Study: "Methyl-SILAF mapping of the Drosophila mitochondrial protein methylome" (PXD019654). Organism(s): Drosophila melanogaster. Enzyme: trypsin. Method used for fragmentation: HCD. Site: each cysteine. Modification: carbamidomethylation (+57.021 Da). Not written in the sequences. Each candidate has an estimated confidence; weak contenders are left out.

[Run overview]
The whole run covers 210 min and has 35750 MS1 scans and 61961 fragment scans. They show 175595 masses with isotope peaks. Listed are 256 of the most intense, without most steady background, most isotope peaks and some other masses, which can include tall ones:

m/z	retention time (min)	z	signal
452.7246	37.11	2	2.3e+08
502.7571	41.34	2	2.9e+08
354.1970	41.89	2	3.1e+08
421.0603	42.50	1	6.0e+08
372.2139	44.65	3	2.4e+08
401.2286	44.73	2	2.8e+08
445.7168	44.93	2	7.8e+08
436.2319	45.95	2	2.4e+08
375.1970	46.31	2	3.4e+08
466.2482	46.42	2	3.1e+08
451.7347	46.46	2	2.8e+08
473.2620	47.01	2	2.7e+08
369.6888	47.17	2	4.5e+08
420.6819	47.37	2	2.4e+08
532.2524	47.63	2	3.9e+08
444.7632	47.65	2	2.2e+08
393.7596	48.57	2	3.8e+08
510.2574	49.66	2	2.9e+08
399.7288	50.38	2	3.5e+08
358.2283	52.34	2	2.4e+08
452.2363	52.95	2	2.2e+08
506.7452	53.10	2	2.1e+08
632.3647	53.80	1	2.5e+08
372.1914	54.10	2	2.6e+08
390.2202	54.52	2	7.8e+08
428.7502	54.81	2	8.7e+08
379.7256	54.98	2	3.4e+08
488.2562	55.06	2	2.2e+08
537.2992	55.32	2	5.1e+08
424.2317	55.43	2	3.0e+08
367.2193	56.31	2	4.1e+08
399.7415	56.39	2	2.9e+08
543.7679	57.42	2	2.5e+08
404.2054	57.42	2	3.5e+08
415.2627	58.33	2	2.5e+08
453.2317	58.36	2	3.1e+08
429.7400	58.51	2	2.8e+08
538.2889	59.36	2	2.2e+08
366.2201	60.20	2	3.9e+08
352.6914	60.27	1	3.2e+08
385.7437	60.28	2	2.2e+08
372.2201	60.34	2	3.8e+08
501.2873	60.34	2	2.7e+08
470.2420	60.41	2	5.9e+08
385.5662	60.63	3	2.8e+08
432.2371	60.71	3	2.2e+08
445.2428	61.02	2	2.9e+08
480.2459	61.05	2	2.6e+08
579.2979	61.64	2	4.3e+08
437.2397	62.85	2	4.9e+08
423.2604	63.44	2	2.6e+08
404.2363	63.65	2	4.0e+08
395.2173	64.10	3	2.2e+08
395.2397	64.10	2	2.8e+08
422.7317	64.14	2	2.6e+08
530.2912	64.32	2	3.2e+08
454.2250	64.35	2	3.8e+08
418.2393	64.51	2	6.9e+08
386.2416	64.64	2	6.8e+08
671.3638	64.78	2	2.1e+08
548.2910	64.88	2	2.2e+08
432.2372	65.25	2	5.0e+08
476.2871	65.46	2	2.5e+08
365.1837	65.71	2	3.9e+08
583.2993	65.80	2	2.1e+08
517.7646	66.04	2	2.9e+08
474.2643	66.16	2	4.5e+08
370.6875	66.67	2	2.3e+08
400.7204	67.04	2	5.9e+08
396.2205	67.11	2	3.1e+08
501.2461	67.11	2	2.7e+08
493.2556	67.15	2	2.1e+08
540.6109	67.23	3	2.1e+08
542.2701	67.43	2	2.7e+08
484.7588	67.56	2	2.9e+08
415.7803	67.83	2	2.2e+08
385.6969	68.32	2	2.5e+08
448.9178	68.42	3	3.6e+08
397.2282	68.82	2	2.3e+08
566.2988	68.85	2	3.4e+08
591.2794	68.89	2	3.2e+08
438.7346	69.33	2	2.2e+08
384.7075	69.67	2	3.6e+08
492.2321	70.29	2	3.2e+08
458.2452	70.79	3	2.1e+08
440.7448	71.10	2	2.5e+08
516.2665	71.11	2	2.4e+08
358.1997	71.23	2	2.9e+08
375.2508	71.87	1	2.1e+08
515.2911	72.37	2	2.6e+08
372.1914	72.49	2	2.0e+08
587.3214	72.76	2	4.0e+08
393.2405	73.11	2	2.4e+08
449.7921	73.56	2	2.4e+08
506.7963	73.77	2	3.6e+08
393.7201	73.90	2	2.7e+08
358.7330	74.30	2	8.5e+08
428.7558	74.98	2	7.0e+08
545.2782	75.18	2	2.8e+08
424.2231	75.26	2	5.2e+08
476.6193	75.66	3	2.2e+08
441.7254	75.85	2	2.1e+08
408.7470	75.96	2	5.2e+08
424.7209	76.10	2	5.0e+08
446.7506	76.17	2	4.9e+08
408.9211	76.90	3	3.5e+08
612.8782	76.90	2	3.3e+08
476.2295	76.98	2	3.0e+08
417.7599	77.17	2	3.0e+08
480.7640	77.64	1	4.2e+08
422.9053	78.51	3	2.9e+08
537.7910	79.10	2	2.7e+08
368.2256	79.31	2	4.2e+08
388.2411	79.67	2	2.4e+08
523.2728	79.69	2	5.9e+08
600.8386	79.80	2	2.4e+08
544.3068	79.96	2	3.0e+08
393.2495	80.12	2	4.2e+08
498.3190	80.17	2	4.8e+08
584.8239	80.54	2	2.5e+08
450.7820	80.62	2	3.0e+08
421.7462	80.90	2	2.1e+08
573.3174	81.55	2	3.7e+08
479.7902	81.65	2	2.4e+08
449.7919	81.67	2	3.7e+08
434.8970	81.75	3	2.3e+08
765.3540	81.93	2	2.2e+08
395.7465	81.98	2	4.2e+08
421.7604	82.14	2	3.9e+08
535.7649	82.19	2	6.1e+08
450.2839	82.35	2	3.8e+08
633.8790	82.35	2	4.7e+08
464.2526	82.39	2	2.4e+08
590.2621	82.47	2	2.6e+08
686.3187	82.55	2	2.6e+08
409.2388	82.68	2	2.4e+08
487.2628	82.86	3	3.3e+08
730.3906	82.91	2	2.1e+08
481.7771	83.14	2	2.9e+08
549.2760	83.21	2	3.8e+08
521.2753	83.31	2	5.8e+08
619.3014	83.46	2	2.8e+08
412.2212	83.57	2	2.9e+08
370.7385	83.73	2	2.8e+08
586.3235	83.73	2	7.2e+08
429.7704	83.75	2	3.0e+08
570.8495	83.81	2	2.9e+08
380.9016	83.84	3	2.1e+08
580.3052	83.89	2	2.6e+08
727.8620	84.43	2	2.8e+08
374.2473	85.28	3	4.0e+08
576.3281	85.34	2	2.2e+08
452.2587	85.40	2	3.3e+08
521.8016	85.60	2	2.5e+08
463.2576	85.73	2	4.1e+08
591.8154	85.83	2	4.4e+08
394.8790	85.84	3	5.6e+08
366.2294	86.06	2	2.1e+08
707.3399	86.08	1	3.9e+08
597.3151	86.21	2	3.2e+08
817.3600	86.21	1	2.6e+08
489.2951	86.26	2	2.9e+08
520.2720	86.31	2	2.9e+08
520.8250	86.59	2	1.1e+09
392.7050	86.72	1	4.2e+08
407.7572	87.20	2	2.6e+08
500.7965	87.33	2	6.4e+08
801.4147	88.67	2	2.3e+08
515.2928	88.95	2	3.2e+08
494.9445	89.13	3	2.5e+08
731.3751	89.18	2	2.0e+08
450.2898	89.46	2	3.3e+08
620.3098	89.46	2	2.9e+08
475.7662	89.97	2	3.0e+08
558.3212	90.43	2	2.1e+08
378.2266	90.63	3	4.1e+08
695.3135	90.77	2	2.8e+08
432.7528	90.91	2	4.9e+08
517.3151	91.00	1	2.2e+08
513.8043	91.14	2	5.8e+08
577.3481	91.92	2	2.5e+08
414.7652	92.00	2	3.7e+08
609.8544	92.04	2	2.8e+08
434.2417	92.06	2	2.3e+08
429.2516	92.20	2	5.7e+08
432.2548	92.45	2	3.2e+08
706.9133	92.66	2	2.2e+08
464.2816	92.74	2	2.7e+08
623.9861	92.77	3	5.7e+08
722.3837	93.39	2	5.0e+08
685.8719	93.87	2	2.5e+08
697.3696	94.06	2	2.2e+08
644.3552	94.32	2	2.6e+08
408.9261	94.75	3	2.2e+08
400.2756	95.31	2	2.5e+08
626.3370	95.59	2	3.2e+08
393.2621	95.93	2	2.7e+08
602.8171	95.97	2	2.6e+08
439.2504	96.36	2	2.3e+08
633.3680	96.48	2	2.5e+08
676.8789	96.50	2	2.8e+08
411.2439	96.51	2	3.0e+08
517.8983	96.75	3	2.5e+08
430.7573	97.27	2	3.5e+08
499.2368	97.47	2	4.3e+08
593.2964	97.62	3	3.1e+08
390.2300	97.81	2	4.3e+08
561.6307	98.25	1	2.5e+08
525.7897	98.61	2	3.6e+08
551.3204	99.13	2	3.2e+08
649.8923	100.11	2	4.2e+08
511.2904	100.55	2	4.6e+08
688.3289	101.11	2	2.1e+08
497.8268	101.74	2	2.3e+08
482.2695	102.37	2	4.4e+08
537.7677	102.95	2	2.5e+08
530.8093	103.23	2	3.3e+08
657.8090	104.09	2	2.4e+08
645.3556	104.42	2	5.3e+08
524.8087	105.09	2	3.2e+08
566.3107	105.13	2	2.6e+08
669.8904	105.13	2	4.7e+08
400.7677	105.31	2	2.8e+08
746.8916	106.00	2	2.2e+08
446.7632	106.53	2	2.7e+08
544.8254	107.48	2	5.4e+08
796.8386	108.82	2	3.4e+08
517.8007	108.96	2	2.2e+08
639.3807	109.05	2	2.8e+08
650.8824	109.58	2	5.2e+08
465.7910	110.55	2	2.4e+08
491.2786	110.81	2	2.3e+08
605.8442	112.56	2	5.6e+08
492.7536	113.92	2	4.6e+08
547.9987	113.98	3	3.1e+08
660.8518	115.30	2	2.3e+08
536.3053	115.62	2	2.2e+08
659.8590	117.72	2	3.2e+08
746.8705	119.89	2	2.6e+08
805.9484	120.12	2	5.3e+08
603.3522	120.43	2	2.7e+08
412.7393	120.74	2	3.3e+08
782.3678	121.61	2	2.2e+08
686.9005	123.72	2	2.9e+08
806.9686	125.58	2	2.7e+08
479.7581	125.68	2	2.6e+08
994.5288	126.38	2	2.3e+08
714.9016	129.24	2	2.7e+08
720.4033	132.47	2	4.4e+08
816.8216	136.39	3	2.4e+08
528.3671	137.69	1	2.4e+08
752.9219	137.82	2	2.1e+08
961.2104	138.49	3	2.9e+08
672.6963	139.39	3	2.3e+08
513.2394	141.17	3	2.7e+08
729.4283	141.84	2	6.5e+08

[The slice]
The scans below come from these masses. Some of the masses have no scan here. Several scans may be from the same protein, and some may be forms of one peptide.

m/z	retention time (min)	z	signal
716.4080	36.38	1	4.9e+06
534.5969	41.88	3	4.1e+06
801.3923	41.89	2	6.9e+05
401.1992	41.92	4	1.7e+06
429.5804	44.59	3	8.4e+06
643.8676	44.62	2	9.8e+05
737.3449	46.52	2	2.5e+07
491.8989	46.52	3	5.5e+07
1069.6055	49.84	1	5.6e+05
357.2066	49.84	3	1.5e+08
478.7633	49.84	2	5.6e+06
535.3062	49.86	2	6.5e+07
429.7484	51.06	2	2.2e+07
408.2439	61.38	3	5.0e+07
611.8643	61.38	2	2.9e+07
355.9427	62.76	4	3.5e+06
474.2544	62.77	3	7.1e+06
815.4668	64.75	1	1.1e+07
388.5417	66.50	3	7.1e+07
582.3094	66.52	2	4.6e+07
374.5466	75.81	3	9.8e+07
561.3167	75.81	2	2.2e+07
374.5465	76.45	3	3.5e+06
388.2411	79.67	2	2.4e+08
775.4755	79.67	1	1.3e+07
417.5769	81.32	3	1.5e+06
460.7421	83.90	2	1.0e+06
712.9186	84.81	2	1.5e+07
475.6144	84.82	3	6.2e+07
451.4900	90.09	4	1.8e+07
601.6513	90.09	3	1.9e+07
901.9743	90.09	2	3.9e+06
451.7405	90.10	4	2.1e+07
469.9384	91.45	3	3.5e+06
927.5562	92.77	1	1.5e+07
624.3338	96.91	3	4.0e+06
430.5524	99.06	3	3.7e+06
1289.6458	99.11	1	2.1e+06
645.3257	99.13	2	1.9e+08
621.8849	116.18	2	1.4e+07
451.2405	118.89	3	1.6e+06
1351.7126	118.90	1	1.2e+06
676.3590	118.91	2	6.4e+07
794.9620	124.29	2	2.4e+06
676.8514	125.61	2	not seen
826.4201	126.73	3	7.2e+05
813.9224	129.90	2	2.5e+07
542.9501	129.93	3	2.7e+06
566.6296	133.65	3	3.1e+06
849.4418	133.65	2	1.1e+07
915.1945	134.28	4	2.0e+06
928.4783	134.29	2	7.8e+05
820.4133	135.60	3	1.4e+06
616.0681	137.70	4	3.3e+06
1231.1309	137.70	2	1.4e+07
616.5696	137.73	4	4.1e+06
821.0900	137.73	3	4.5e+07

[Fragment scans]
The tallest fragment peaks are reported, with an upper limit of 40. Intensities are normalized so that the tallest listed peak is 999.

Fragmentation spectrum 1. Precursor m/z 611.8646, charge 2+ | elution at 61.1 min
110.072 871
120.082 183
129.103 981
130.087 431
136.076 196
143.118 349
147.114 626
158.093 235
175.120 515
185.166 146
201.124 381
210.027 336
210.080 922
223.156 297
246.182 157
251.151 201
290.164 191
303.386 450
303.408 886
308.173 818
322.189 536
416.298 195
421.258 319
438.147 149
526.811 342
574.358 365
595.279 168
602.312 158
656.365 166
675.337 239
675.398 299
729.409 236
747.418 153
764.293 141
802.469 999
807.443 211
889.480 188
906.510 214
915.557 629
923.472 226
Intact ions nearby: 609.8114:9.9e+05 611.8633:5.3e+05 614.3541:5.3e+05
Match: AVHILDKEAVK
Chance of being right: 99%
Protein: Pyruvate carboxylase (Pcb, Q0E9E2)
Ions assigned: immonium H (110.072), y1-H2O (129.103), y1-NH3 (130.087), a2 (143.118), y1 (147.114), internal-HI-CO (223.156), y2 (246.182), internal-HI (251.151), b3-H2O (290.164), b3 (308.173), b4 (421.258), y9^2 (526.811), y5 (574.358), y7 (802.469), b8-NH3 (889.480), b8 (906.510), y8 (915.557)

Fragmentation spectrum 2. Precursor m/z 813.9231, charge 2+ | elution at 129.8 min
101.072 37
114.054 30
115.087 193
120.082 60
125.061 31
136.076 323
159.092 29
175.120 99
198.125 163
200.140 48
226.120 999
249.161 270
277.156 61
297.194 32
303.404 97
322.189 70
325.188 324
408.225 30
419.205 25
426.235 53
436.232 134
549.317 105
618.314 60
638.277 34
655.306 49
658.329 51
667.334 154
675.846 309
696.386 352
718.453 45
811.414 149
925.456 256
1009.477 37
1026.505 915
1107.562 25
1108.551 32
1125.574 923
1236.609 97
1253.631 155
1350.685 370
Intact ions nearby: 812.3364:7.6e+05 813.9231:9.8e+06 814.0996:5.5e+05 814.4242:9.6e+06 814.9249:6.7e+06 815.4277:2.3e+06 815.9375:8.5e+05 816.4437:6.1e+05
Match: LYPQVTNDFLNFR
Chance of being right: 99%
Protein: Pyruvate carboxylase (Pcb, Q0E9E2)
Ions assigned: immonium Q (101.072), immonium F (120.082), immonium Y (136.076), y1 (175.120), internal-PQ-CO (198.125), internal-PQ (226.120), a2 (249.161), b2 (277.156), y2 (322.189), internal-PQV (325.188), y3-NH3 (419.205), internal-PQVT (426.235), y3 (436.232), y4 (549.317), y10-H2O^2 (618.314), internal-PQVTND (655.306), y11-NH3^2 (667.334), y11^2 (675.846), y5 (696.386), y6 (811.414), y7 (925.456), y8-NH3 (1009.477), y8 (1026.505), y9-H2O (1107.562), y9-NH3 (1108.551), y9 (1125.574), y10-NH3 (1236.609), y10 (1253.631), y11 (1350.685)

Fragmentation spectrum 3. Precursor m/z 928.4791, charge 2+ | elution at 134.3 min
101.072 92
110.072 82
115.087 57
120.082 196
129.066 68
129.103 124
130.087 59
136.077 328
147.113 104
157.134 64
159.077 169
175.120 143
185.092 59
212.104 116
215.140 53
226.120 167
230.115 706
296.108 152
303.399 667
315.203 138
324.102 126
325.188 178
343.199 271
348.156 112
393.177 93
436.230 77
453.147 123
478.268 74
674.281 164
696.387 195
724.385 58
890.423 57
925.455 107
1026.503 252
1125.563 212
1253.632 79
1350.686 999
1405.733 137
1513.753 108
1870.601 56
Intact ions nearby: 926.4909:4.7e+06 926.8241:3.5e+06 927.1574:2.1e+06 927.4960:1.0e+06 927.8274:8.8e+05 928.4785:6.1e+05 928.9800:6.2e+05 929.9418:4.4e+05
Relative to scan 2, the neutral mass is about 229.11 Da heavier. Recurring here: that scan's y1, y3, y5, y7, y8, y9, y10 and y11.
Match: SAALYPQVTNDFLNFR
Chance of being right: 99%
Protein: Pyruvate carboxylase (Pcb, Q0E9E2)
Ions assigned: immonium Q (101.072), immonium F (120.082), immonium Y (136.077), b2 (159.077), y1 (175.120), b3-H2O (212.104), internal-PQ (226.120), b3 (230.115), a4 (315.203), b4-H2O (325.188), b4 (343.199), y3 (436.230), y5 (696.387), y7 (925.455), y8 (1026.503), y9 (1125.563), y10 (1253.632), y11 (1350.686), y12 (1513.753)

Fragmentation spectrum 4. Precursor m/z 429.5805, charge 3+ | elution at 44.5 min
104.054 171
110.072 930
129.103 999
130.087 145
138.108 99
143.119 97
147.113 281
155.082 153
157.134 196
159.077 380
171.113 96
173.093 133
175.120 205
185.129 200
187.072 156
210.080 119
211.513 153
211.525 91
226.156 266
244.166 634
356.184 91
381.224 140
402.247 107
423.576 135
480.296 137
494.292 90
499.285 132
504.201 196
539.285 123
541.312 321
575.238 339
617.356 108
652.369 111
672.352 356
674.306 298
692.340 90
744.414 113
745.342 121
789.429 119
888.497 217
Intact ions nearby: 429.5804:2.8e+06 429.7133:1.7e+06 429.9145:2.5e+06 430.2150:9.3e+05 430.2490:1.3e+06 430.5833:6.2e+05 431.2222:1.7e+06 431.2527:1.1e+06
Match: EAVKEIHVHPK
Chance of being right: 99%
Protein: Pyruvate carboxylase (Pcb, Q0E9E2)
Ions assigned: immonium H (110.072), y1-H2O (129.103), y1-NH3 (130.087), y1 (147.113), a2 (173.093), y2-H2O (226.156), y2 (244.166), y3 (381.224), precursor-H2O^3 (423.576), y4 (480.296), y8^2 (494.292), b5-H2O (539.285), y5 (617.356), b6-H2O (652.369), b7-H2O (789.429), b8-H2O (888.497)

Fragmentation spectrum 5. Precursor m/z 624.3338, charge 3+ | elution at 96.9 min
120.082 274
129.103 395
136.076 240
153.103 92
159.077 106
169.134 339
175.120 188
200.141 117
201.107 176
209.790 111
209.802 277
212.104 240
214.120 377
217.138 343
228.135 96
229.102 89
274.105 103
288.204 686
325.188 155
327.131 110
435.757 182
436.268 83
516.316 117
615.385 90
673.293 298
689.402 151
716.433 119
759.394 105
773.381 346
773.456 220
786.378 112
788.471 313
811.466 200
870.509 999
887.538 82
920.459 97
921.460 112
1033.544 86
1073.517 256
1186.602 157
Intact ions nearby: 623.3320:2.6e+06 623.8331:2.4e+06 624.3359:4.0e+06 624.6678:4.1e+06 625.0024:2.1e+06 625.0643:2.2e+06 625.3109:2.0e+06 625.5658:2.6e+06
Match: SNKSEVGAPMPGTVIDIR
Chance of being right: 90%
Protein: Pyruvate carboxylase (Pcb, Q0E9E2)
Ions assigned: y1 (175.120), internal-VGA (228.135), y2 (288.204), internal-VGAP (325.188), y8^2 (435.757), y4 (516.316), y5 (615.385), y6 (716.433), b8 (773.381), y7 (773.456), y8 (870.509)

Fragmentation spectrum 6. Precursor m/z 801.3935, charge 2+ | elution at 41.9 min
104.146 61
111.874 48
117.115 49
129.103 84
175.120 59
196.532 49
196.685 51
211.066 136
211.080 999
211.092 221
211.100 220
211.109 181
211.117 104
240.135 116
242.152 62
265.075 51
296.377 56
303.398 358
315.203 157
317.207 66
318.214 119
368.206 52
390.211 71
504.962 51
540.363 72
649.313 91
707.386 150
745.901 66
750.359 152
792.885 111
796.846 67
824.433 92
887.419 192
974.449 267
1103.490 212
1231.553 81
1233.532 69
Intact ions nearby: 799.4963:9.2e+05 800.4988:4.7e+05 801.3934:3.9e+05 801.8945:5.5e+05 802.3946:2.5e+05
Match: KELQESHTCVTNR
Chance of being right: 99%
Protein: Pyruvate carboxylase (Pcb, Q0E9E2)
Ions assigned: y1 (175.120), b2-H2O (240.135), y3 (390.211), y5 (649.313), y6 (750.359), precursor-NH3^2 (792.885), y7 (887.419), y8 (974.449), y9 (1103.490), y10 (1231.553)

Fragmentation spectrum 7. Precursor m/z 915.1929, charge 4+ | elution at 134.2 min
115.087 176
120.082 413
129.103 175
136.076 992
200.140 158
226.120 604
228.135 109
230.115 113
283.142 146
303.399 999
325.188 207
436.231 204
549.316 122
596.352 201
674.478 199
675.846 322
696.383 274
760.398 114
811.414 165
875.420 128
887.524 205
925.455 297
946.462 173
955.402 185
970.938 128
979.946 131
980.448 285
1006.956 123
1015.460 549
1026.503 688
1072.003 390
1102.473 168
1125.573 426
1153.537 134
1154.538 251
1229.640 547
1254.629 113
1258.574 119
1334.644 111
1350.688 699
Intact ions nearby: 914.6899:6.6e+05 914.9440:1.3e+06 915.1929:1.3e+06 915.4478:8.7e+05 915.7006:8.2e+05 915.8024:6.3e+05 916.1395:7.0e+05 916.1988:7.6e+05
Match: ELQESHTCVTNRDVMSAALYPQVTNDFLNFR picked at isotope +2
Chance of being right: 90%
Protein: Pyruvate carboxylase (Pcb, Q0E9E2)
Ions assigned: immonium F (120.082), immonium Y (136.076), internal-QV-CO (200.140), internal-PQ (226.120), internal-QV (228.135), internal-SAA (230.115), internal-PQV (325.188), y3 (436.231), y4 (549.316), y11^2 (675.846), y5 (696.383), y6 (811.414), y7 (925.455), b17-H2O^2 (970.938), b17^2 (979.946), b17^2 isotope (980.448), b18-NH3^2 (1006.956), b18^2 (1015.460), y8 (1026.503), b19^2 (1072.003), y9 (1125.573), b20^2 (1153.537), y11 (1350.688)

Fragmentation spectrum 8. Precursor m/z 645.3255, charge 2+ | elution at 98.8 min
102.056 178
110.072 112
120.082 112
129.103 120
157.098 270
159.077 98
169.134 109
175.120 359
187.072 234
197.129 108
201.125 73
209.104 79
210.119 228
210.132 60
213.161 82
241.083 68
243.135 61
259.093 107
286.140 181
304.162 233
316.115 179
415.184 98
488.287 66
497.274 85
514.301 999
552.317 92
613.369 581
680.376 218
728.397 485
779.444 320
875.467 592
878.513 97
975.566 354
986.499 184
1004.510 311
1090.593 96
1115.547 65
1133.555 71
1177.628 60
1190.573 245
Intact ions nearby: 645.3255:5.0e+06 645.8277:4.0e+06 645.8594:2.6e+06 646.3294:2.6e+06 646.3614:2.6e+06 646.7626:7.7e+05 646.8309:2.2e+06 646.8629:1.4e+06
Match: VGEEFDVPLER
Chance of being right: 99%
Protein: Pyruvate carboxylase (Pcb, Q0E9E2)
Ions assigned: immonium E (102.056), immonium F (120.082), a2 (129.103), b2 (157.098), internal-GE-CO (159.077), internal-VP-CO (169.134), y1 (175.120), internal-GE (187.072), internal-VP (197.129), internal-EE-H2O (241.083), internal-LE (243.135), internal-EE (259.093), b3 (286.140), y2 (304.162), internal-GEE (316.115), b4 (415.184), y4-NH3 (497.274), y4 (514.301), y5 (613.369), y6 (728.397), y7 (875.467), y8 (1004.510), y9 (1133.555), y10 (1190.573)
Another precursor seems to contribute: LSDPVVQYTLR (2+, m/z 645.86): b2 (201.125), y4 (552.317), y5 (680.376), y6 (779.444), y7 (878.513), y8 (975.566), y9 (1090.593), y10 (1177.628)

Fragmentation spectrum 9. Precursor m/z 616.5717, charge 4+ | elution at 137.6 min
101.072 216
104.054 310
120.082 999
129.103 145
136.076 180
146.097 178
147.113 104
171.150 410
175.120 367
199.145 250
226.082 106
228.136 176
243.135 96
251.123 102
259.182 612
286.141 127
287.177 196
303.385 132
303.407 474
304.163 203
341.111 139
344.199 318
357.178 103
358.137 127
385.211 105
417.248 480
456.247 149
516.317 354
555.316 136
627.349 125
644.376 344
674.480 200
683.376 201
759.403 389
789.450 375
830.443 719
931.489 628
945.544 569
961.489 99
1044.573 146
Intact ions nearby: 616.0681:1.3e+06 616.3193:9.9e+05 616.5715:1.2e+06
Match: VVGDLAQFMVQNDLTADQVLER picked at isotope +2
Chance of being right: 98%
Protein: Pyruvate carboxylase (Pcb, Q0E9E2)
Ions assigned: immonium Q (101.072), immonium M (104.054), immonium F (120.082), a2 (171.150), y1 (175.120), b2 (199.145), internal-VQ (228.136), internal-LE (243.135), internal-GDL (286.141), y2 (304.163), internal-GDLA (357.178), internal-QND (358.137), internal-VGDL (385.211), y3 (417.248), internal-DQVL (456.247), y4 (516.317), b6 (555.316), y5-NH3 (627.349), y5 (644.376), b7 (683.376), y6 (759.403), b8 (830.443), y8 (931.489), b9 (961.489), y9 (1044.573)

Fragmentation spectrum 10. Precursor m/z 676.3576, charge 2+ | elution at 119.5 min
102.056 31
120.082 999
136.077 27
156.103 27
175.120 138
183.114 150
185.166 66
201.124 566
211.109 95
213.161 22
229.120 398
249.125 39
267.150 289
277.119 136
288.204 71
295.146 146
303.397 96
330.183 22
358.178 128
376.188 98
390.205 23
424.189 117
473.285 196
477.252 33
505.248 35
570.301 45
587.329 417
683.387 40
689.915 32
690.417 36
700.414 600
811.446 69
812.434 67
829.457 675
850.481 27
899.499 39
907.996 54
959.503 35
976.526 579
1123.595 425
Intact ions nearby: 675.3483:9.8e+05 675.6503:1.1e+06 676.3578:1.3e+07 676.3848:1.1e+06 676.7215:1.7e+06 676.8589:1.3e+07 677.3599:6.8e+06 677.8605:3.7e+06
Match: EVFFELNGQLR
Chance of being right: 99%
Protein: Pyruvate carboxylase (Pcb, Q0E9E2)
Ions assigned: a1 (102.056), immonium F (120.082), y1 (175.120), a2 (201.124), b2-H2O (211.109), b2 (229.120), internal-FE-CO (249.125), internal-FF-CO (267.150), internal-FE (277.119), y2 (288.204), internal-FF (295.146), b3-H2O (358.178), b3 (376.188), internal-FEL (390.205), internal-FFE (424.189), y4 (473.285), b4-H2O (505.248), y5-NH3 (570.301), y5 (587.329), y6-NH3 (683.387), y6 (700.414), y7-H2O (811.446), y7-NH3 (812.434), y7 (829.457), y8-NH3 (959.503), y8 (976.526), y9 (1123.595)

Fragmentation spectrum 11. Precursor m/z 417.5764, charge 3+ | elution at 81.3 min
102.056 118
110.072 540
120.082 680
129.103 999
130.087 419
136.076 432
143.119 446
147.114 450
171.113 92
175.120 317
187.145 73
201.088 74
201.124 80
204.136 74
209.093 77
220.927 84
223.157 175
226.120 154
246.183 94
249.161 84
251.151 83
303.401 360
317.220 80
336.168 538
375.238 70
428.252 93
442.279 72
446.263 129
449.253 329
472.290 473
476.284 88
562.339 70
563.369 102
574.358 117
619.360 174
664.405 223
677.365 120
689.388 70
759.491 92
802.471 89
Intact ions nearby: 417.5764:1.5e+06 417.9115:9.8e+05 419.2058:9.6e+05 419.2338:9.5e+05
Relative to scan 1, this peptide measures about 27.99 Da heavier. The peaks in common include that scan's y1, y2, y5 and y7. Shifted by that mass: that scan's b3 to 336.168, b4 to 449.253.
Match: (+27.99)-AVHILDKEAVK
Chance of being right: 80%
Protein: Pyruvate carboxylase (Pcb, Q0E9E2), if the peptide is right
Ions assigned: immonium E (102.056), immonium H (110.072), y1-H2O (129.103), y1-NH3 (130.087), y1 (147.114), a2 (171.113), y2 (246.183), y3 (317.220), b3 (336.168), y4-H2O (428.252), y4 (446.263), b4 (449.253), b5 (562.339), y5 (574.358), b6 (677.365), y6 (689.388), y7 (802.471)

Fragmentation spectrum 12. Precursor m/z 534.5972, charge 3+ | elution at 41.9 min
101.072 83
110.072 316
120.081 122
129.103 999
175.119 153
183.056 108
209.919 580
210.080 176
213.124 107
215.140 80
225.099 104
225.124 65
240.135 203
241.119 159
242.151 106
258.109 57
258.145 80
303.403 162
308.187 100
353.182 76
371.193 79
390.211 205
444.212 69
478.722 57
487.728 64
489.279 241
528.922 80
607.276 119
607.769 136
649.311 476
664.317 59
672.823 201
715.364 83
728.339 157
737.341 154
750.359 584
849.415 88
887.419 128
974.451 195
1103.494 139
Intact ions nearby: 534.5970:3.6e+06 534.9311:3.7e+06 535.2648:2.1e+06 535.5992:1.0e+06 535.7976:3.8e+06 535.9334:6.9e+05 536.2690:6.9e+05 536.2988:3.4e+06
Same neutral mass as scan 6, at another charge and at about the same time. Shared peaks include scan 6's y1, y3, y5, y6, y7, y8 and y9.
Match: KELQESHTCVTNR
Chance of being right: 99%
Protein: Pyruvate carboxylase (Pcb, Q0E9E2)
Ions assigned: immonium Q (101.072), immonium H (110.072), y1 (175.119), internal-SH (225.099), b2-H2O (240.135), b2-NH3 (241.119), internal-LQ (242.151), internal-QE (258.109), b2 (258.145), internal-ELQ-H2O (353.182), internal-ELQ (371.193), y3 (390.211), y7^2 (444.212), y8-H2O^2 (478.722), y8^2 (487.728), y4 (489.279), precursor-NH3^3 (528.922), y10-H2O^2 (607.276), y10-NH3^2 (607.769), y5 (649.311), y11^2 (672.823), b6 (715.364), y12-H2O^2 (728.339), y12^2 (737.341), y6 (750.359), y7 (887.419), y8 (974.451), y9 (1103.494)

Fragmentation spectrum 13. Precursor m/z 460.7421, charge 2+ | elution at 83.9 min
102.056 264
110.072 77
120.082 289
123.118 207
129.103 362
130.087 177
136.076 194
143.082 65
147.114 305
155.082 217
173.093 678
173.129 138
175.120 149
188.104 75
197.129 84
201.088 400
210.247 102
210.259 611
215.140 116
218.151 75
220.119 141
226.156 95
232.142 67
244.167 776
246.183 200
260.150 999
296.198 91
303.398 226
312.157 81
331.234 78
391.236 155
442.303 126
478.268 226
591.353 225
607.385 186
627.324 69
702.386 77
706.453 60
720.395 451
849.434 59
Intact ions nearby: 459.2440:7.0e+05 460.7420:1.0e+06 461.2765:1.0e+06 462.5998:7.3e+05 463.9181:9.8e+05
Match: AEELSFPK
Chance of being right: 99%
Protein: Pyruvate carboxylase (Pcb, Q0E9E2)
Ions assigned: immonium E (102.056), immonium F (120.082), y1-H2O (129.103), y1-NH3 (130.087), y1 (147.114), a2 (173.093), b2 (201.088), y2-H2O (226.156), y2 (244.167), y3 (391.236), y4 (478.268), y5 (591.353), y6-H2O (702.386), y6 (720.395), y7 (849.434)

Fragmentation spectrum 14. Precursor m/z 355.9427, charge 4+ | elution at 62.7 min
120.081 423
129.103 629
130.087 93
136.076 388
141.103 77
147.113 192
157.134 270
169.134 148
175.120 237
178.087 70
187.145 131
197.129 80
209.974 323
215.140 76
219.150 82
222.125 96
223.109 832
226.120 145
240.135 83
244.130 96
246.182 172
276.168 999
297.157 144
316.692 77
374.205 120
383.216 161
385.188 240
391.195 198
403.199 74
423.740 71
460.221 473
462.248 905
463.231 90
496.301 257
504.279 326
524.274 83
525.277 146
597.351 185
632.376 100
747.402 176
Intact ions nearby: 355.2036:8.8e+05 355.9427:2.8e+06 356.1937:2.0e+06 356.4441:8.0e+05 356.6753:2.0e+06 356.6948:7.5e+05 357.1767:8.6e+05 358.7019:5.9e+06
Match: EKYGPVDKLDTR
Chance of being right: 99%
Protein: Pyruvate carboxylase (Pcb, Q0E9E2)
Ions assigned: immonium Y (136.076), y1 (175.120), b2-H2O (240.135), y4-NH3^2 (244.130), y2 (276.168), y5^2 (316.692), y6^2 (374.205), y3 (391.195), b3-H2O (403.199), y7^2 (423.740), b4-H2O (460.221), y4 (504.279), y5 (632.376), y6 (747.402)

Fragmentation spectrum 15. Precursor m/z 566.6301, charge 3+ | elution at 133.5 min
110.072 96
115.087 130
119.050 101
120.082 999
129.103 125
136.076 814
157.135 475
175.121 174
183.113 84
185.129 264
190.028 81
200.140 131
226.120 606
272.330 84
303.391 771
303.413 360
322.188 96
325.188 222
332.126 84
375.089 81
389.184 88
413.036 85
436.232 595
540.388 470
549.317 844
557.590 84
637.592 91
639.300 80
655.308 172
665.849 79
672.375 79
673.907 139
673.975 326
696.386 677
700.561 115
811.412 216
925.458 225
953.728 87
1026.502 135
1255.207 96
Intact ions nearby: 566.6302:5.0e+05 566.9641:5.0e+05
Relative to scan 2, the neutral mass is about 71.04 Da heavier. Recurring here: scan 2's y1, y2, y3, y4, y5, y6, y7 and y8.
Match: ALYPQVTNDFLNFR
Chance of being right: 99%
Protein: Pyruvate carboxylase (Pcb, Q0E9E2)
Ions assigned: immonium F (120.082), immonium Y (136.076), a2 (157.135), y1 (175.121), b2 (185.129), internal-PQ (226.120), y2 (322.188), internal-PQV (325.188), internal-YPQ (389.184), y3 (436.232), y4 (549.317), internal-PQVTND (655.308), b6 (672.375), y5 (696.386), y6 (811.412), y7 (925.458), y8 (1026.502)

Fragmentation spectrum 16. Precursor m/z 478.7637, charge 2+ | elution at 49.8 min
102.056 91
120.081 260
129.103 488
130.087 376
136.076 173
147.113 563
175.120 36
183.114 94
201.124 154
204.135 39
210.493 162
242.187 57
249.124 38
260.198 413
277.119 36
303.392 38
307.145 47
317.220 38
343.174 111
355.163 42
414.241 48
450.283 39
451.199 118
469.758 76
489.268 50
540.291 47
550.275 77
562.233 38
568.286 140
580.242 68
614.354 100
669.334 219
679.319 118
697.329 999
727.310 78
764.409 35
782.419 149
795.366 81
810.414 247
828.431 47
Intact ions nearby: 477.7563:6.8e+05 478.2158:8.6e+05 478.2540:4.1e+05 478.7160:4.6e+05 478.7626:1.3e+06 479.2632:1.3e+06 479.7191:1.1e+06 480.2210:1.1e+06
Match: EGRPGAELK
Chance of being right: 99%
Protein: Pyruvate carboxylase (Pcb, Q0E9E2)
Ions assigned: a1 (102.056), y1-H2O (129.103), y1-NH3 (130.087), y1 (147.113), y2-H2O (242.187), y2 (260.198), b3 (343.174), internal-PGAE (355.163), y8^2 (414.241), precursor-H2O^2 (469.758), a6 (540.291), b6-H2O (550.275), b6 (568.286), y6 (614.354), a7 (669.334), b7-H2O (679.319), b7 (697.329), a8 (782.419), b8 (810.414)

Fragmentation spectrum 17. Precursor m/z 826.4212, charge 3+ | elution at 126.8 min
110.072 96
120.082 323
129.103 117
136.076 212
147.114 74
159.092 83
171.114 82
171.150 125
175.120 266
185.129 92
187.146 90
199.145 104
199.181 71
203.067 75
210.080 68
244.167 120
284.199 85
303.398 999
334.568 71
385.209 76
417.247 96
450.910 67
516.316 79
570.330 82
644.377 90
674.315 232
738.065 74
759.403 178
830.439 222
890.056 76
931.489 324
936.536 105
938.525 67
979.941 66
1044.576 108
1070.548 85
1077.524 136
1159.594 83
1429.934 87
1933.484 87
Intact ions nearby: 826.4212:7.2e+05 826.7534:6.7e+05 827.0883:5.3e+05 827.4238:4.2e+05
Match: VVGDLAQFM(+15.99)VQNDLTADQVLER
Chance of being right: 90%
Protein: Pyruvate carboxylase (Pcb, Q0E9E2)
Ions assigned: immonium F (120.082), a2 (171.150), y1 (175.120), b2 (199.145), internal-VGDL (385.209), y3 (417.247), y4 (516.316), y5 (644.377), y6 (759.403), b8 (830.439), y8 (931.489), y9 (1044.576), y10 (1159.594)

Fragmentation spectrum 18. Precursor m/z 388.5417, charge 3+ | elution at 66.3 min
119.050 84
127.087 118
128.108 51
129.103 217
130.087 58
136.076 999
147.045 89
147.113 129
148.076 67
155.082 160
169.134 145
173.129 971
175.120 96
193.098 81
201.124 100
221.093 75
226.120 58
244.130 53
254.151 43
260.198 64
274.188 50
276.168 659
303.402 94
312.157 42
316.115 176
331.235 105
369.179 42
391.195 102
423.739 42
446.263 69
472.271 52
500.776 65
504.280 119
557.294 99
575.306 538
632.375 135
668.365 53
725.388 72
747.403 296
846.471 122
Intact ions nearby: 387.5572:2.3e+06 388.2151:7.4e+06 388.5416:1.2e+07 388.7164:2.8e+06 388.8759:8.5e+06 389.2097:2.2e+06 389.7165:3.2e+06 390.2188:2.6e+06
Relative to scan 14, the neutral mass is about 257.14 Da lighter. The peaks in common include that scan's y1, y2, y3, y4, y5, y6 and y7^2.
Match: YGPVDKLDTR
Chance of being right: 99%
Protein: Pyruvate carboxylase (Pcb, Q0E9E2)
Ions assigned: internal-GP-CO (127.087), immonium Y (136.076), internal-GP (155.082), y1 (175.120), a2 (193.098), b2 (221.093), y4-NH3^2 (244.130), internal-GPV (254.151), y2 (276.168), internal-PVD (312.157), internal-GPVD (369.179), y3 (391.195), y7^2 (423.739), y8^2 (472.271), y9^2 (500.776), y4 (504.280), y5 (632.375), internal-PVDKLD (668.365), y6 (747.403), y7 (846.471)

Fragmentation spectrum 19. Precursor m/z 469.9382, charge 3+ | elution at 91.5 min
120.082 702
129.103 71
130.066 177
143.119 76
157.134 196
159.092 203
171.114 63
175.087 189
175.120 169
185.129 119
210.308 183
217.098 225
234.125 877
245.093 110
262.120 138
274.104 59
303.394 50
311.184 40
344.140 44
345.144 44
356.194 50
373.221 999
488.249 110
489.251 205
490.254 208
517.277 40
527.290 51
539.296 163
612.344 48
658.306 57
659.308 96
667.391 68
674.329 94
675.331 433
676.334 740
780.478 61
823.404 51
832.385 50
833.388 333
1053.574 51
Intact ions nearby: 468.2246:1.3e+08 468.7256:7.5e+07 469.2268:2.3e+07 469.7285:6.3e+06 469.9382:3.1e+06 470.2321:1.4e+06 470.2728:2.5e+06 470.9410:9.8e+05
Match: ALAVSADLKPN(-17.03)GIR
Chance of being right: 35%
Protein: Pyruvate carboxylase (Pcb, Q0E9E2), if the peptide is right
Ions assigned: a2 (157.134), y1 (175.120), b2 (185.129), y10^2 (527.290), y5 (539.296), y12^2 (612.344), y6 (667.391), y7 (780.478), y10 (1053.574)

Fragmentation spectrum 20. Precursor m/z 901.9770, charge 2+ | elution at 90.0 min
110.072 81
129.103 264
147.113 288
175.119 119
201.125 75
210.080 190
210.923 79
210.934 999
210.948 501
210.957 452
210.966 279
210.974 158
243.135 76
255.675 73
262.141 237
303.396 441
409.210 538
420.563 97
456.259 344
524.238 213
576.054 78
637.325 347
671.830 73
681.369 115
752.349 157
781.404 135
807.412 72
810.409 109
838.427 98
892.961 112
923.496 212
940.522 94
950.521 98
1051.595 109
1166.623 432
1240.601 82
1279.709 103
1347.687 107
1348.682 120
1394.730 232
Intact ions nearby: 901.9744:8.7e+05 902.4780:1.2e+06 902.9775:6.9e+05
Match: IEGRPGAELKDLDFDK
Chance of being right: 90%
Protein: Pyruvate carboxylase (Pcb, Q0E9E2)
Ions assigned: y1-H2O (129.103), y1 (147.113), b2 (243.135), y2 (262.141), y3 (409.210), b4 (456.259), y4 (524.238), y5 (637.325), b7 (681.369), y6 (752.349), b8 (810.409), precursor-H2O^2 (892.961), b9 (923.496), b10 (1051.595), b11 (1166.623), b12 (1279.709), y12 (1347.687), y12 isotope (1348.682), b13 (1394.730)

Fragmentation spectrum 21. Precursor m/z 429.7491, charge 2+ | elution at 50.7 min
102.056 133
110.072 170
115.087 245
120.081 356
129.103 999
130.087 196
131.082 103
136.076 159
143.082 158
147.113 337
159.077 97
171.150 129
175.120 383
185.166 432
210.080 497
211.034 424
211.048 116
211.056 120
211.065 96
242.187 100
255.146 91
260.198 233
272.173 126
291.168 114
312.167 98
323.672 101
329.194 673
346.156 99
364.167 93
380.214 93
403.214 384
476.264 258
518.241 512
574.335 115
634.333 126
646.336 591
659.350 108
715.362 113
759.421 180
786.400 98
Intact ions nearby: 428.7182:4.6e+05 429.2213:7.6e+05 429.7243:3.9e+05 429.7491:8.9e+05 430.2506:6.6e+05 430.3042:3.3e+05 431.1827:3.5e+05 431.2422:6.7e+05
Match: VLKDMPR
Chance of being right: 99%
Protein: Pyruvate carboxylase (Pcb, Q0E9E2)
Ions assigned: y1 (175.120), a2 (185.166), y2-NH3 (255.146), y2 (272.173), y5^2 (323.672), y6^2 (380.214), y3 (403.214), y4 (518.241), y5 (646.336), y6 (759.421)

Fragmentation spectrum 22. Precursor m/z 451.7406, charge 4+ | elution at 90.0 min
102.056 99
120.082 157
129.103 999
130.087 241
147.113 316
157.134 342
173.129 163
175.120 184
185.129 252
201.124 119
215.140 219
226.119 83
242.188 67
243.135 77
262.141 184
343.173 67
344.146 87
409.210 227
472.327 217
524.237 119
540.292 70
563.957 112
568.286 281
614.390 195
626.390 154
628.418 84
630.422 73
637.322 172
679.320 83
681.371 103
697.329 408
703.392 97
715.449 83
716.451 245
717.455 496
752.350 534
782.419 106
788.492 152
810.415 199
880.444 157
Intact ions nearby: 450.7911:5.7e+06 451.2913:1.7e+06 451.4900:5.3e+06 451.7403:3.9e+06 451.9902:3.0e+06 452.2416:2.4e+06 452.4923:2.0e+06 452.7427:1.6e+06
Match: IEGRPGAELKDLDFDK picked at isotope +1
Chance of being right: 99%
Protein: Pyruvate carboxylase (Pcb, Q0E9E2)
Ions assigned: immonium E (102.056), immonium F (120.082), y1-H2O (129.103), y1-NH3 (130.087), y1 (147.113), a2 (215.140), internal-PGA (226.119), b2 (243.135), y2 (262.141), internal-EGR (343.173), internal-DLD (344.146), y3 (409.210), y4 (524.237), y15^3 (563.957), y5 (637.322), b7 (681.371), y6 (752.350), a8 (782.419), b8 (810.415), y7 (880.444)

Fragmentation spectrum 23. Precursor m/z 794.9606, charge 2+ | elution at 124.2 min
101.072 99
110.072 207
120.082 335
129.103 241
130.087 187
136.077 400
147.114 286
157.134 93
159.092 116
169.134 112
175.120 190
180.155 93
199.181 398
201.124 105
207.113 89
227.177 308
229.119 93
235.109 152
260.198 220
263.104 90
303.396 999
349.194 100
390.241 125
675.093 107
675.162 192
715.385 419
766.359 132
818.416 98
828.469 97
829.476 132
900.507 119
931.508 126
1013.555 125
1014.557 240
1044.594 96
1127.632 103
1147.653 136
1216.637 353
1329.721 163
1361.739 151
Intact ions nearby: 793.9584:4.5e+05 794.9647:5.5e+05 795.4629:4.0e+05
Match: AYREANLLLGDIIK
Chance of being right: 99%
Protein: Pyruvate carboxylase (Pcb, Q0E9E2)
Ions assigned: y1-H2O (129.103), y1-NH3 (130.087), immonium Y (136.077), y1 (147.114), a2 (207.113), b2 (235.109), y2 (260.198), b7 (818.416), b8 (931.508), b9 (1044.594), b11 (1216.637), b12 (1329.721)

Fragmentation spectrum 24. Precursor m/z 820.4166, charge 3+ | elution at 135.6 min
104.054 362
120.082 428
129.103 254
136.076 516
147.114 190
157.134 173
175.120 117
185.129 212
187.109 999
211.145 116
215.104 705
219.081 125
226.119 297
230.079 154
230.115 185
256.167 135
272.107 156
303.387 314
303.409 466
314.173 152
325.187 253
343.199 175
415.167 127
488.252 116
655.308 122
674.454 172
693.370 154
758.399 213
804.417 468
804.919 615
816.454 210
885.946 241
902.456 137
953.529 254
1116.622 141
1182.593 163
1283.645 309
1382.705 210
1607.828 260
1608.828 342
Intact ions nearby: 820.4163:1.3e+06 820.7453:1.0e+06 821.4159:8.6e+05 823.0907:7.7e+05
Match: DVMSAALYPQVTNDFLNFREK picked at isotope +1
Chance of being right: 90%
Protein: Pyruvate carboxylase (Pcb, Q0E9E2)
Ions assigned: immonium M (104.054), immonium F (120.082), y1-H2O (129.103), immonium Y (136.076), y1 (147.114), internal-AL-CO (157.134), internal-AL (185.129), a2 (187.109), b2 (215.104), internal-MS (219.081), internal-PQ (226.119), internal-ND (230.079), internal-SAA (230.115), internal-AAL (256.167), internal-PQV (325.187), internal-SAAL (343.199), b4-H2O (415.167), internal-YPQV (488.252), internal-PQVTND (655.308), y5 (693.370), y13^2 (804.417), y13^2 isotope (804.919), y14^2 (885.946), y7 (953.529), y9 (1182.593), y10 (1283.645), y11 (1382.705), y13 (1607.828), y13 isotope (1608.828)

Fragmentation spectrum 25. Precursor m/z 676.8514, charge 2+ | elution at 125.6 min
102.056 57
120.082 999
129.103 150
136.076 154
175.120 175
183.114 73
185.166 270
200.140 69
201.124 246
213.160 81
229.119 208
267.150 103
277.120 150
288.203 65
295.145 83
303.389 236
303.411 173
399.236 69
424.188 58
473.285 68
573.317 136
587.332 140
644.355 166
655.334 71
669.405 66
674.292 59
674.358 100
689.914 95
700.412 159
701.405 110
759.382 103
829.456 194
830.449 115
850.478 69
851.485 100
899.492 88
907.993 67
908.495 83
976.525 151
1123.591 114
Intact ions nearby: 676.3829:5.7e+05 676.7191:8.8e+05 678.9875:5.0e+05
Match: EVFFELNGQLR picked at isotope +1
Chance of being right: 75%
Protein: Pyruvate carboxylase (Pcb, Q0E9E2), if the peptide is right
Ions assigned: a1 (102.056), immonium F (120.082), y1 (175.120), a2 (201.124), b2 (229.119), internal-FF-CO (267.150), internal-FE (277.120), y2 (288.203), internal-FF (295.145), y3-NH3 (399.236), internal-FFE (424.188), y4 (473.285), y5 (587.332), y6 (700.412), y7 (829.456), y8 (976.525), y9 (1123.591)

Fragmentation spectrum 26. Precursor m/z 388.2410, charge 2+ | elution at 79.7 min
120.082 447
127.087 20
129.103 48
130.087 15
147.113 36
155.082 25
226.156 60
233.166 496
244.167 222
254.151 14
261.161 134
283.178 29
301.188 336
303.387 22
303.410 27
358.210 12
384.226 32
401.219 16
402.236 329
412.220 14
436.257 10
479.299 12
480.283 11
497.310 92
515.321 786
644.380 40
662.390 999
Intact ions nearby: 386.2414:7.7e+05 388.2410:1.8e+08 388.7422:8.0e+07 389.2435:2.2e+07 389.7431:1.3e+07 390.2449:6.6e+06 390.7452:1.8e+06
Match: IFLTGPK
Chance of being right: 99%
Protein: Pyruvate carboxylase (Pcb, Q0E9E2)
Ions assigned: immonium F (120.082), internal-GP-CO (127.087), y1-H2O (129.103), y1-NH3 (130.087), y1 (147.113), internal-GP (155.082), y2-H2O (226.156), a2 (233.166), y2 (244.167), b2 (261.161), y3-H2O (283.178), y3 (301.188), y4-H2O (384.226), y4 (402.236), y5-H2O (497.310), y5 (515.321), y6-H2O (644.380), y6 (662.390)

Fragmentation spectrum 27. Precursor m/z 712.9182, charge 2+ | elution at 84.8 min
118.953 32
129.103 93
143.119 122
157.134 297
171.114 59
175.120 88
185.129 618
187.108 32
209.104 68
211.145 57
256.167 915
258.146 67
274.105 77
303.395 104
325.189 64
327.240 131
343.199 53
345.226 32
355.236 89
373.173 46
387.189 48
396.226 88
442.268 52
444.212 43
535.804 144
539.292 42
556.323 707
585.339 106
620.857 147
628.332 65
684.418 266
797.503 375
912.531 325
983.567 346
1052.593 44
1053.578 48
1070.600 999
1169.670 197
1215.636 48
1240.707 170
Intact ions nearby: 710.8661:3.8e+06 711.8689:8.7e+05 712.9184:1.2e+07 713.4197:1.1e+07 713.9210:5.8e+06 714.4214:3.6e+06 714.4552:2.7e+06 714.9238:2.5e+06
Match: ALAVSADLKPNGIR
Chance of being right: 99%
Protein: Pyruvate carboxylase (Pcb, Q0E9E2)
Ions assigned: internal-AV-CO (143.119), a2 (157.134), internal-AV (171.114), y1 (175.120), b2 (185.129), internal-VS (187.108), b3 (256.167), internal-AVS (258.146), internal-SAD (274.105), a4 (327.240), y3 (345.226), b4 (355.236), internal-VSAD (373.173), internal-SADL (387.189), b5 (442.268), y10^2 (535.804), y5-NH3 (539.292), y5 (556.323), y11^2 (585.339), y12^2 (620.857), b7 (628.332), y6 (684.418), y7 (797.503), y8 (912.531), y9 (983.567), y10-H2O (1052.593), y10-NH3 (1053.578), y10 (1070.600), y11 (1169.670), y12 (1240.707)

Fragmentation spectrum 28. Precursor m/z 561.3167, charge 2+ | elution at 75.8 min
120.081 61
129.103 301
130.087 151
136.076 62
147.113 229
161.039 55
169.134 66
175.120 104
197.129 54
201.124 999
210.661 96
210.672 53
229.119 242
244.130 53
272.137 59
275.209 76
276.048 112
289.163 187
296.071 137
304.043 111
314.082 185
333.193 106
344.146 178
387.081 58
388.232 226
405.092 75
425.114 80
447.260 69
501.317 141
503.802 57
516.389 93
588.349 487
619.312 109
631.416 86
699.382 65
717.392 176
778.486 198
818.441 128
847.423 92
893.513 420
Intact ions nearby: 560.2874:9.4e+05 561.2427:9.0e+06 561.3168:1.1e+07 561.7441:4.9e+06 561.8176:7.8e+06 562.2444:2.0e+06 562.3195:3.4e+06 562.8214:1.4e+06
Match: DLDFDKLKK
Chance of being right: 99%
Protein: Pyruvate carboxylase (Pcb, Q0E9E2)
Ions assigned: immonium F (120.081), y1-H2O (129.103), y1-NH3 (130.087), y1 (147.113), a2 (201.124), b2 (229.119), internal-DK (244.130), y2 (275.209), b3 (344.146), y7^2 (447.260), y8^2 (503.802), y4 (516.389), y5 (631.416), y6 (778.486), b7 (847.423), y7 (893.513)

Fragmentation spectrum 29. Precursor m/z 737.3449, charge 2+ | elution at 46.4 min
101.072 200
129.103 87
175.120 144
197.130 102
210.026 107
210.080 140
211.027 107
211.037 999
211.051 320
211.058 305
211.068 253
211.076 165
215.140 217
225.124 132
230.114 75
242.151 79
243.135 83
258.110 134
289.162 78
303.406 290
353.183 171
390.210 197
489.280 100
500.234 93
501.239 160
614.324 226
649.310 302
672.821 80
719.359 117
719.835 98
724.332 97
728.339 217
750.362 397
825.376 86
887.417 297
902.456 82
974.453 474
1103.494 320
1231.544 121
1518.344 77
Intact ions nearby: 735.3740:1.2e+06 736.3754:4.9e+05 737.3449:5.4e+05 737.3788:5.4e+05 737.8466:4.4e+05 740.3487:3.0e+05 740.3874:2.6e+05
Compared with scan 12, this peptide measures about 128.09 Da lighter. Recurring here: scan 12's y3, y4, y5, y6, y7, y8, y9 and y11^2.
Match: ELQESHTCVTNR
Chance of being right: 99%
Protein: Pyruvate carboxylase (Pcb, Q0E9E2)
Ions assigned: immonium Q (101.072), y1 (175.120), a2 (215.140), b2-H2O (225.124), internal-QE-CO (230.114), internal-LQ (242.151), b2 (243.135), internal-QE (258.110), y2 (289.162), b3-H2O (353.183), y3 (390.210), y4 (489.280), b4 (500.234), y5 (649.310), y11^2 (672.821), b6 (724.332), precursor-H2O^2 (728.339), y6 (750.362), b7 (825.376), y7 (887.417), y8 (974.453), y9 (1103.494), y10 (1231.544)

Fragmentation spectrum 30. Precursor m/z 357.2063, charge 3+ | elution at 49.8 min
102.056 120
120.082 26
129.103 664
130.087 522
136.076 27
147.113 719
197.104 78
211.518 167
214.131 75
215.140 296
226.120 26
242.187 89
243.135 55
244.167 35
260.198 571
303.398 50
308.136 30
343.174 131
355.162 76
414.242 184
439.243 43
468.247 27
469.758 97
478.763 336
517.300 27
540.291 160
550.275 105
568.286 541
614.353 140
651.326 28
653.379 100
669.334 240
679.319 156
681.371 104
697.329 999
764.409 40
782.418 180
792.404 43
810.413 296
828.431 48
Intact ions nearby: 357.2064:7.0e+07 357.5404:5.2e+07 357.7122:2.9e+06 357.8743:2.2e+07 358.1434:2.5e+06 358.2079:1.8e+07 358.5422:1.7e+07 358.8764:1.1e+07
Compared with scan 16, this peptide measures about 113.08 Da heavier. The two peak together, so the shorter may have broken off the longer in the ion source. Recurring here: that scan's y1, y2, y6 and y8^2. Moved by the same mass: that scan's b6 to 681.371 (b7 here), b7 to 810.413 (b8 here).
Match: IEGRPGAELK
Chance of being right: 99%
Protein: Pyruvate carboxylase (Pcb, Q0E9E2)
Ions assigned: immonium E (102.056), y1-H2O (129.103), y1-NH3 (130.087), y1 (147.113), internal-GR (214.131), a2 (215.140), internal-PGA (226.120), y2-H2O (242.187), b2 (243.135), y2 (260.198), internal-EGR (343.174), internal-PGAE (355.162), y8^2 (414.242), internal-PGAEL (468.247), y9-H2O^2 (469.758), y9^2 (478.763), y5 (517.300), y6 (614.353), a7 (653.379), b7 (681.371), a8 (782.418), b8-H2O (792.404), b8 (810.413)

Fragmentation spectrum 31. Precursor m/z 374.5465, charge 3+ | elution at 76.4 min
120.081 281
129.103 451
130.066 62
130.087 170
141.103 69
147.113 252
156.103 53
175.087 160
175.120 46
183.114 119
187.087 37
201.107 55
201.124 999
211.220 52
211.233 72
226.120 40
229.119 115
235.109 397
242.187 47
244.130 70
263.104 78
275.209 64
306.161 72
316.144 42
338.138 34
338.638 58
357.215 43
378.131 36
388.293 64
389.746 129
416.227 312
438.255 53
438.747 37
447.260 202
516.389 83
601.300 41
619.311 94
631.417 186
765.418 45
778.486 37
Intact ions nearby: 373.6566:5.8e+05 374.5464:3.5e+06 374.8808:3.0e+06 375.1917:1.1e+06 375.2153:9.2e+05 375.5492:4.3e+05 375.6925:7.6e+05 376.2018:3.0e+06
Same neutral mass as scan 28, in a different charge state. The peaks in common include scan 28's b2, y1, y2, y4, y5, y6 and y7^2.
Match: DLDFDKLKK
Chance of being right: 99%
Protein: Pyruvate carboxylase (Pcb, Q0E9E2)
Ions assigned: immonium F (120.081), y1-H2O (129.103), y1-NH3 (130.087), y1 (147.113), a2 (201.124), b2 (229.119), internal-DF-CO (235.109), internal-KL (242.187), internal-DK (244.130), internal-DF (263.104), y2 (275.209), internal-DKL (357.215), internal-DFD (378.131), y3 (388.293), y6^2 (389.746), y7-H2O^2 (438.255), y7-NH3^2 (438.747), y7^2 (447.260), y4 (516.389), y5 (631.417), y6 (778.486)

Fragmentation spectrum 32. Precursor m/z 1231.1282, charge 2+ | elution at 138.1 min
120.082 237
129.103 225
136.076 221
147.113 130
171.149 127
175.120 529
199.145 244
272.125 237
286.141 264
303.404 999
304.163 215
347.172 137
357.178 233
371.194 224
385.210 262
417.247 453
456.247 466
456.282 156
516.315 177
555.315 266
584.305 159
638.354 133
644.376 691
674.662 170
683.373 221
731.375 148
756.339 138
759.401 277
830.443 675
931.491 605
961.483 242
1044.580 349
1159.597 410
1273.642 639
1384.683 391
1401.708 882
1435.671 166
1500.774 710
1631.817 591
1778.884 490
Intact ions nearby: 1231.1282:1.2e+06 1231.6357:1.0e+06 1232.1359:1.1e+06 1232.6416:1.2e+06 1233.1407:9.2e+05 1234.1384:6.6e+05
Against scan 17, the neutral mass is about 16.00 Da lighter. Recurring here: scan 17's y1, y3, y4, y5, y6, y8, y9 and y10.
Match: VVGDLAQFMVQNDLTADQVLER
Chance of being right: 99%
Protein: Pyruvate carboxylase (Pcb, Q0E9E2)
Ions assigned: immonium F (120.082), a2 (171.149), y1 (175.120), b2 (199.145), internal-VGD (272.125), internal-GDL (286.141), y2 (304.163), internal-AQF (347.172), internal-GDLA (357.178), b4 (371.194), internal-VGDL (385.210), y3 (417.247), internal-DQVL (456.247), y4 (516.315), b6 (555.315), y5 (644.376), b7 (683.373), y6 (759.401), b8 (830.443), y8 (931.491), b9 (961.483), y9 (1044.580), y10 (1159.597), y11 (1273.642), y12-NH3 (1384.683), y12 (1401.708), y13 (1500.774), b15 (1631.817), y15 (1778.884)

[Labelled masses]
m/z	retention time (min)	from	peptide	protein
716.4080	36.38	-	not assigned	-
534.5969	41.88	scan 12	KELQESHTCVTNR	Pcb
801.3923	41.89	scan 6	KELQESHTCVTNR	Pcb
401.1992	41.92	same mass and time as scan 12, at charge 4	KELQESHTCVTNR	Pcb
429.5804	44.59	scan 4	EAVKEIHVHPK	Pcb
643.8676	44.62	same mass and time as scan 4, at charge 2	EAVKEIHVHPK	Pcb
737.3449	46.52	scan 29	ELQESHTCVTNR	Pcb
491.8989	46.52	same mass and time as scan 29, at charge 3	ELQESHTCVTNR	Pcb
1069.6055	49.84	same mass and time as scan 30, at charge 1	IEGRPGAELK	Pcb
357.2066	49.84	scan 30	IEGRPGAELK	Pcb
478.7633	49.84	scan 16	EGRPGAELK	Pcb
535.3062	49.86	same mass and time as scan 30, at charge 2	IEGRPGAELK	Pcb
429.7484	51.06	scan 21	VLKDMPR	Pcb
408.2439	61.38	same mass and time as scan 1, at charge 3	AVHILDKEAVK	Pcb
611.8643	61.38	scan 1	AVHILDKEAVK	Pcb
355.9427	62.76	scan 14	EKYGPVDKLDTR	Pcb
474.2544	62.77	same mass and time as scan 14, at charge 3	EKYGPVDKLDTR	Pcb
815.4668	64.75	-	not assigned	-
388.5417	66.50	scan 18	YGPVDKLDTR	Pcb
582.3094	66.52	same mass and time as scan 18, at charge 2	YGPVDKLDTR	Pcb
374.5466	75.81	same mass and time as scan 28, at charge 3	DLDFDKLKK	Pcb
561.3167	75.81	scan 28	DLDFDKLKK	Pcb
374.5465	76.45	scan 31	DLDFDKLKK	Pcb
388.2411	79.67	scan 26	IFLTGPK	Pcb
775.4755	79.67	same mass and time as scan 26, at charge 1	IFLTGPK	Pcb
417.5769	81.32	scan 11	(+27.99)-AVHILDKEAVK (uncertain)	Pcb, if the peptide is right
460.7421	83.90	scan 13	AEELSFPK	Pcb
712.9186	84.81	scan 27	ALAVSADLKPNGIR	Pcb
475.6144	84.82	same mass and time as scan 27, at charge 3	ALAVSADLKPNGIR	Pcb
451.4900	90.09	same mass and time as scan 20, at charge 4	IEGRPGAELKDLDFDK	Pcb
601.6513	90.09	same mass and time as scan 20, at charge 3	IEGRPGAELKDLDFDK	Pcb
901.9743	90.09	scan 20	IEGRPGAELKDLDFDK	Pcb
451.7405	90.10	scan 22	IEGRPGAELKDLDFDK picked at isotope +1	Pcb
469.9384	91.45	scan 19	ALAVSADLKPN(-17.03)GIR (only a guess)	Pcb, if the peptide is right
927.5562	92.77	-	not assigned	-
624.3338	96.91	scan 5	SNKSEVGAPMPGTVIDIR	Pcb
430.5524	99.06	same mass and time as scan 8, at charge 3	VGEEFDVPLER	Pcb
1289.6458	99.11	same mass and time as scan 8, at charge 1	VGEEFDVPLER	Pcb
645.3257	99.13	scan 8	VGEEFDVPLER	Pcb
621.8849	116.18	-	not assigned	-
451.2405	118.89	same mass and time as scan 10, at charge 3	EVFFELNGQLR	Pcb
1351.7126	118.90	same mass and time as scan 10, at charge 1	EVFFELNGQLR	Pcb
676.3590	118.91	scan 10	EVFFELNGQLR	Pcb
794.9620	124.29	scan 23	AYREANLLLGDIIK	Pcb
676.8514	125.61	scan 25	EVFFELNGQLR picked at isotope +1 (uncertain)	Pcb, if the peptide is right
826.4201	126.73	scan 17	VVGDLAQFM(+15.99)VQNDLTADQVLER	Pcb
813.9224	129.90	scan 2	LYPQVTNDFLNFR	Pcb
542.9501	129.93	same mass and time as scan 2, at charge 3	LYPQVTNDFLNFR	Pcb
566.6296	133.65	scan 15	ALYPQVTNDFLNFR	Pcb
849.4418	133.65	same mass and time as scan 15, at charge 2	ALYPQVTNDFLNFR	Pcb
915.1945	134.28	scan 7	ELQESHTCVTNRDVMSAALYPQVTNDFLNFR picked at isotope +2	Pcb
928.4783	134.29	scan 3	SAALYPQVTNDFLNFR	Pcb
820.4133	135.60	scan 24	DVMSAALYPQVTNDFLNFREK picked at isotope +1	Pcb
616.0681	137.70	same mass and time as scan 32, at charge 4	VVGDLAQFMVQNDLTADQVLER	Pcb
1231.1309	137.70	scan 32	VVGDLAQFMVQNDLTADQVLER	Pcb
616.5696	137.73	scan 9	VVGDLAQFMVQNDLTADQVLER picked at isotope +2	Pcb
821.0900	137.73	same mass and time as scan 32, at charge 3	VVGDLAQFMVQNDLTADQVLER	Pcb

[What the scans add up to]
- Scans 1, 2, 3, 4, 5, 6, 7, 8, 9, 10, 12, 13, 14, 15, 16, 17, 18, 20, 21, 22, 23, 24, 26, 27, 28, 29, 30, 31 and 32: 24 peptides of Pyruvate carboxylase (Pcb, Q0E9E2). These scans cover residues 912-925, 932-961, 986-1072, 1080-1122 and 1126-1143 of its 1197 residues. Scans 11, 19 and 25 may belong here too.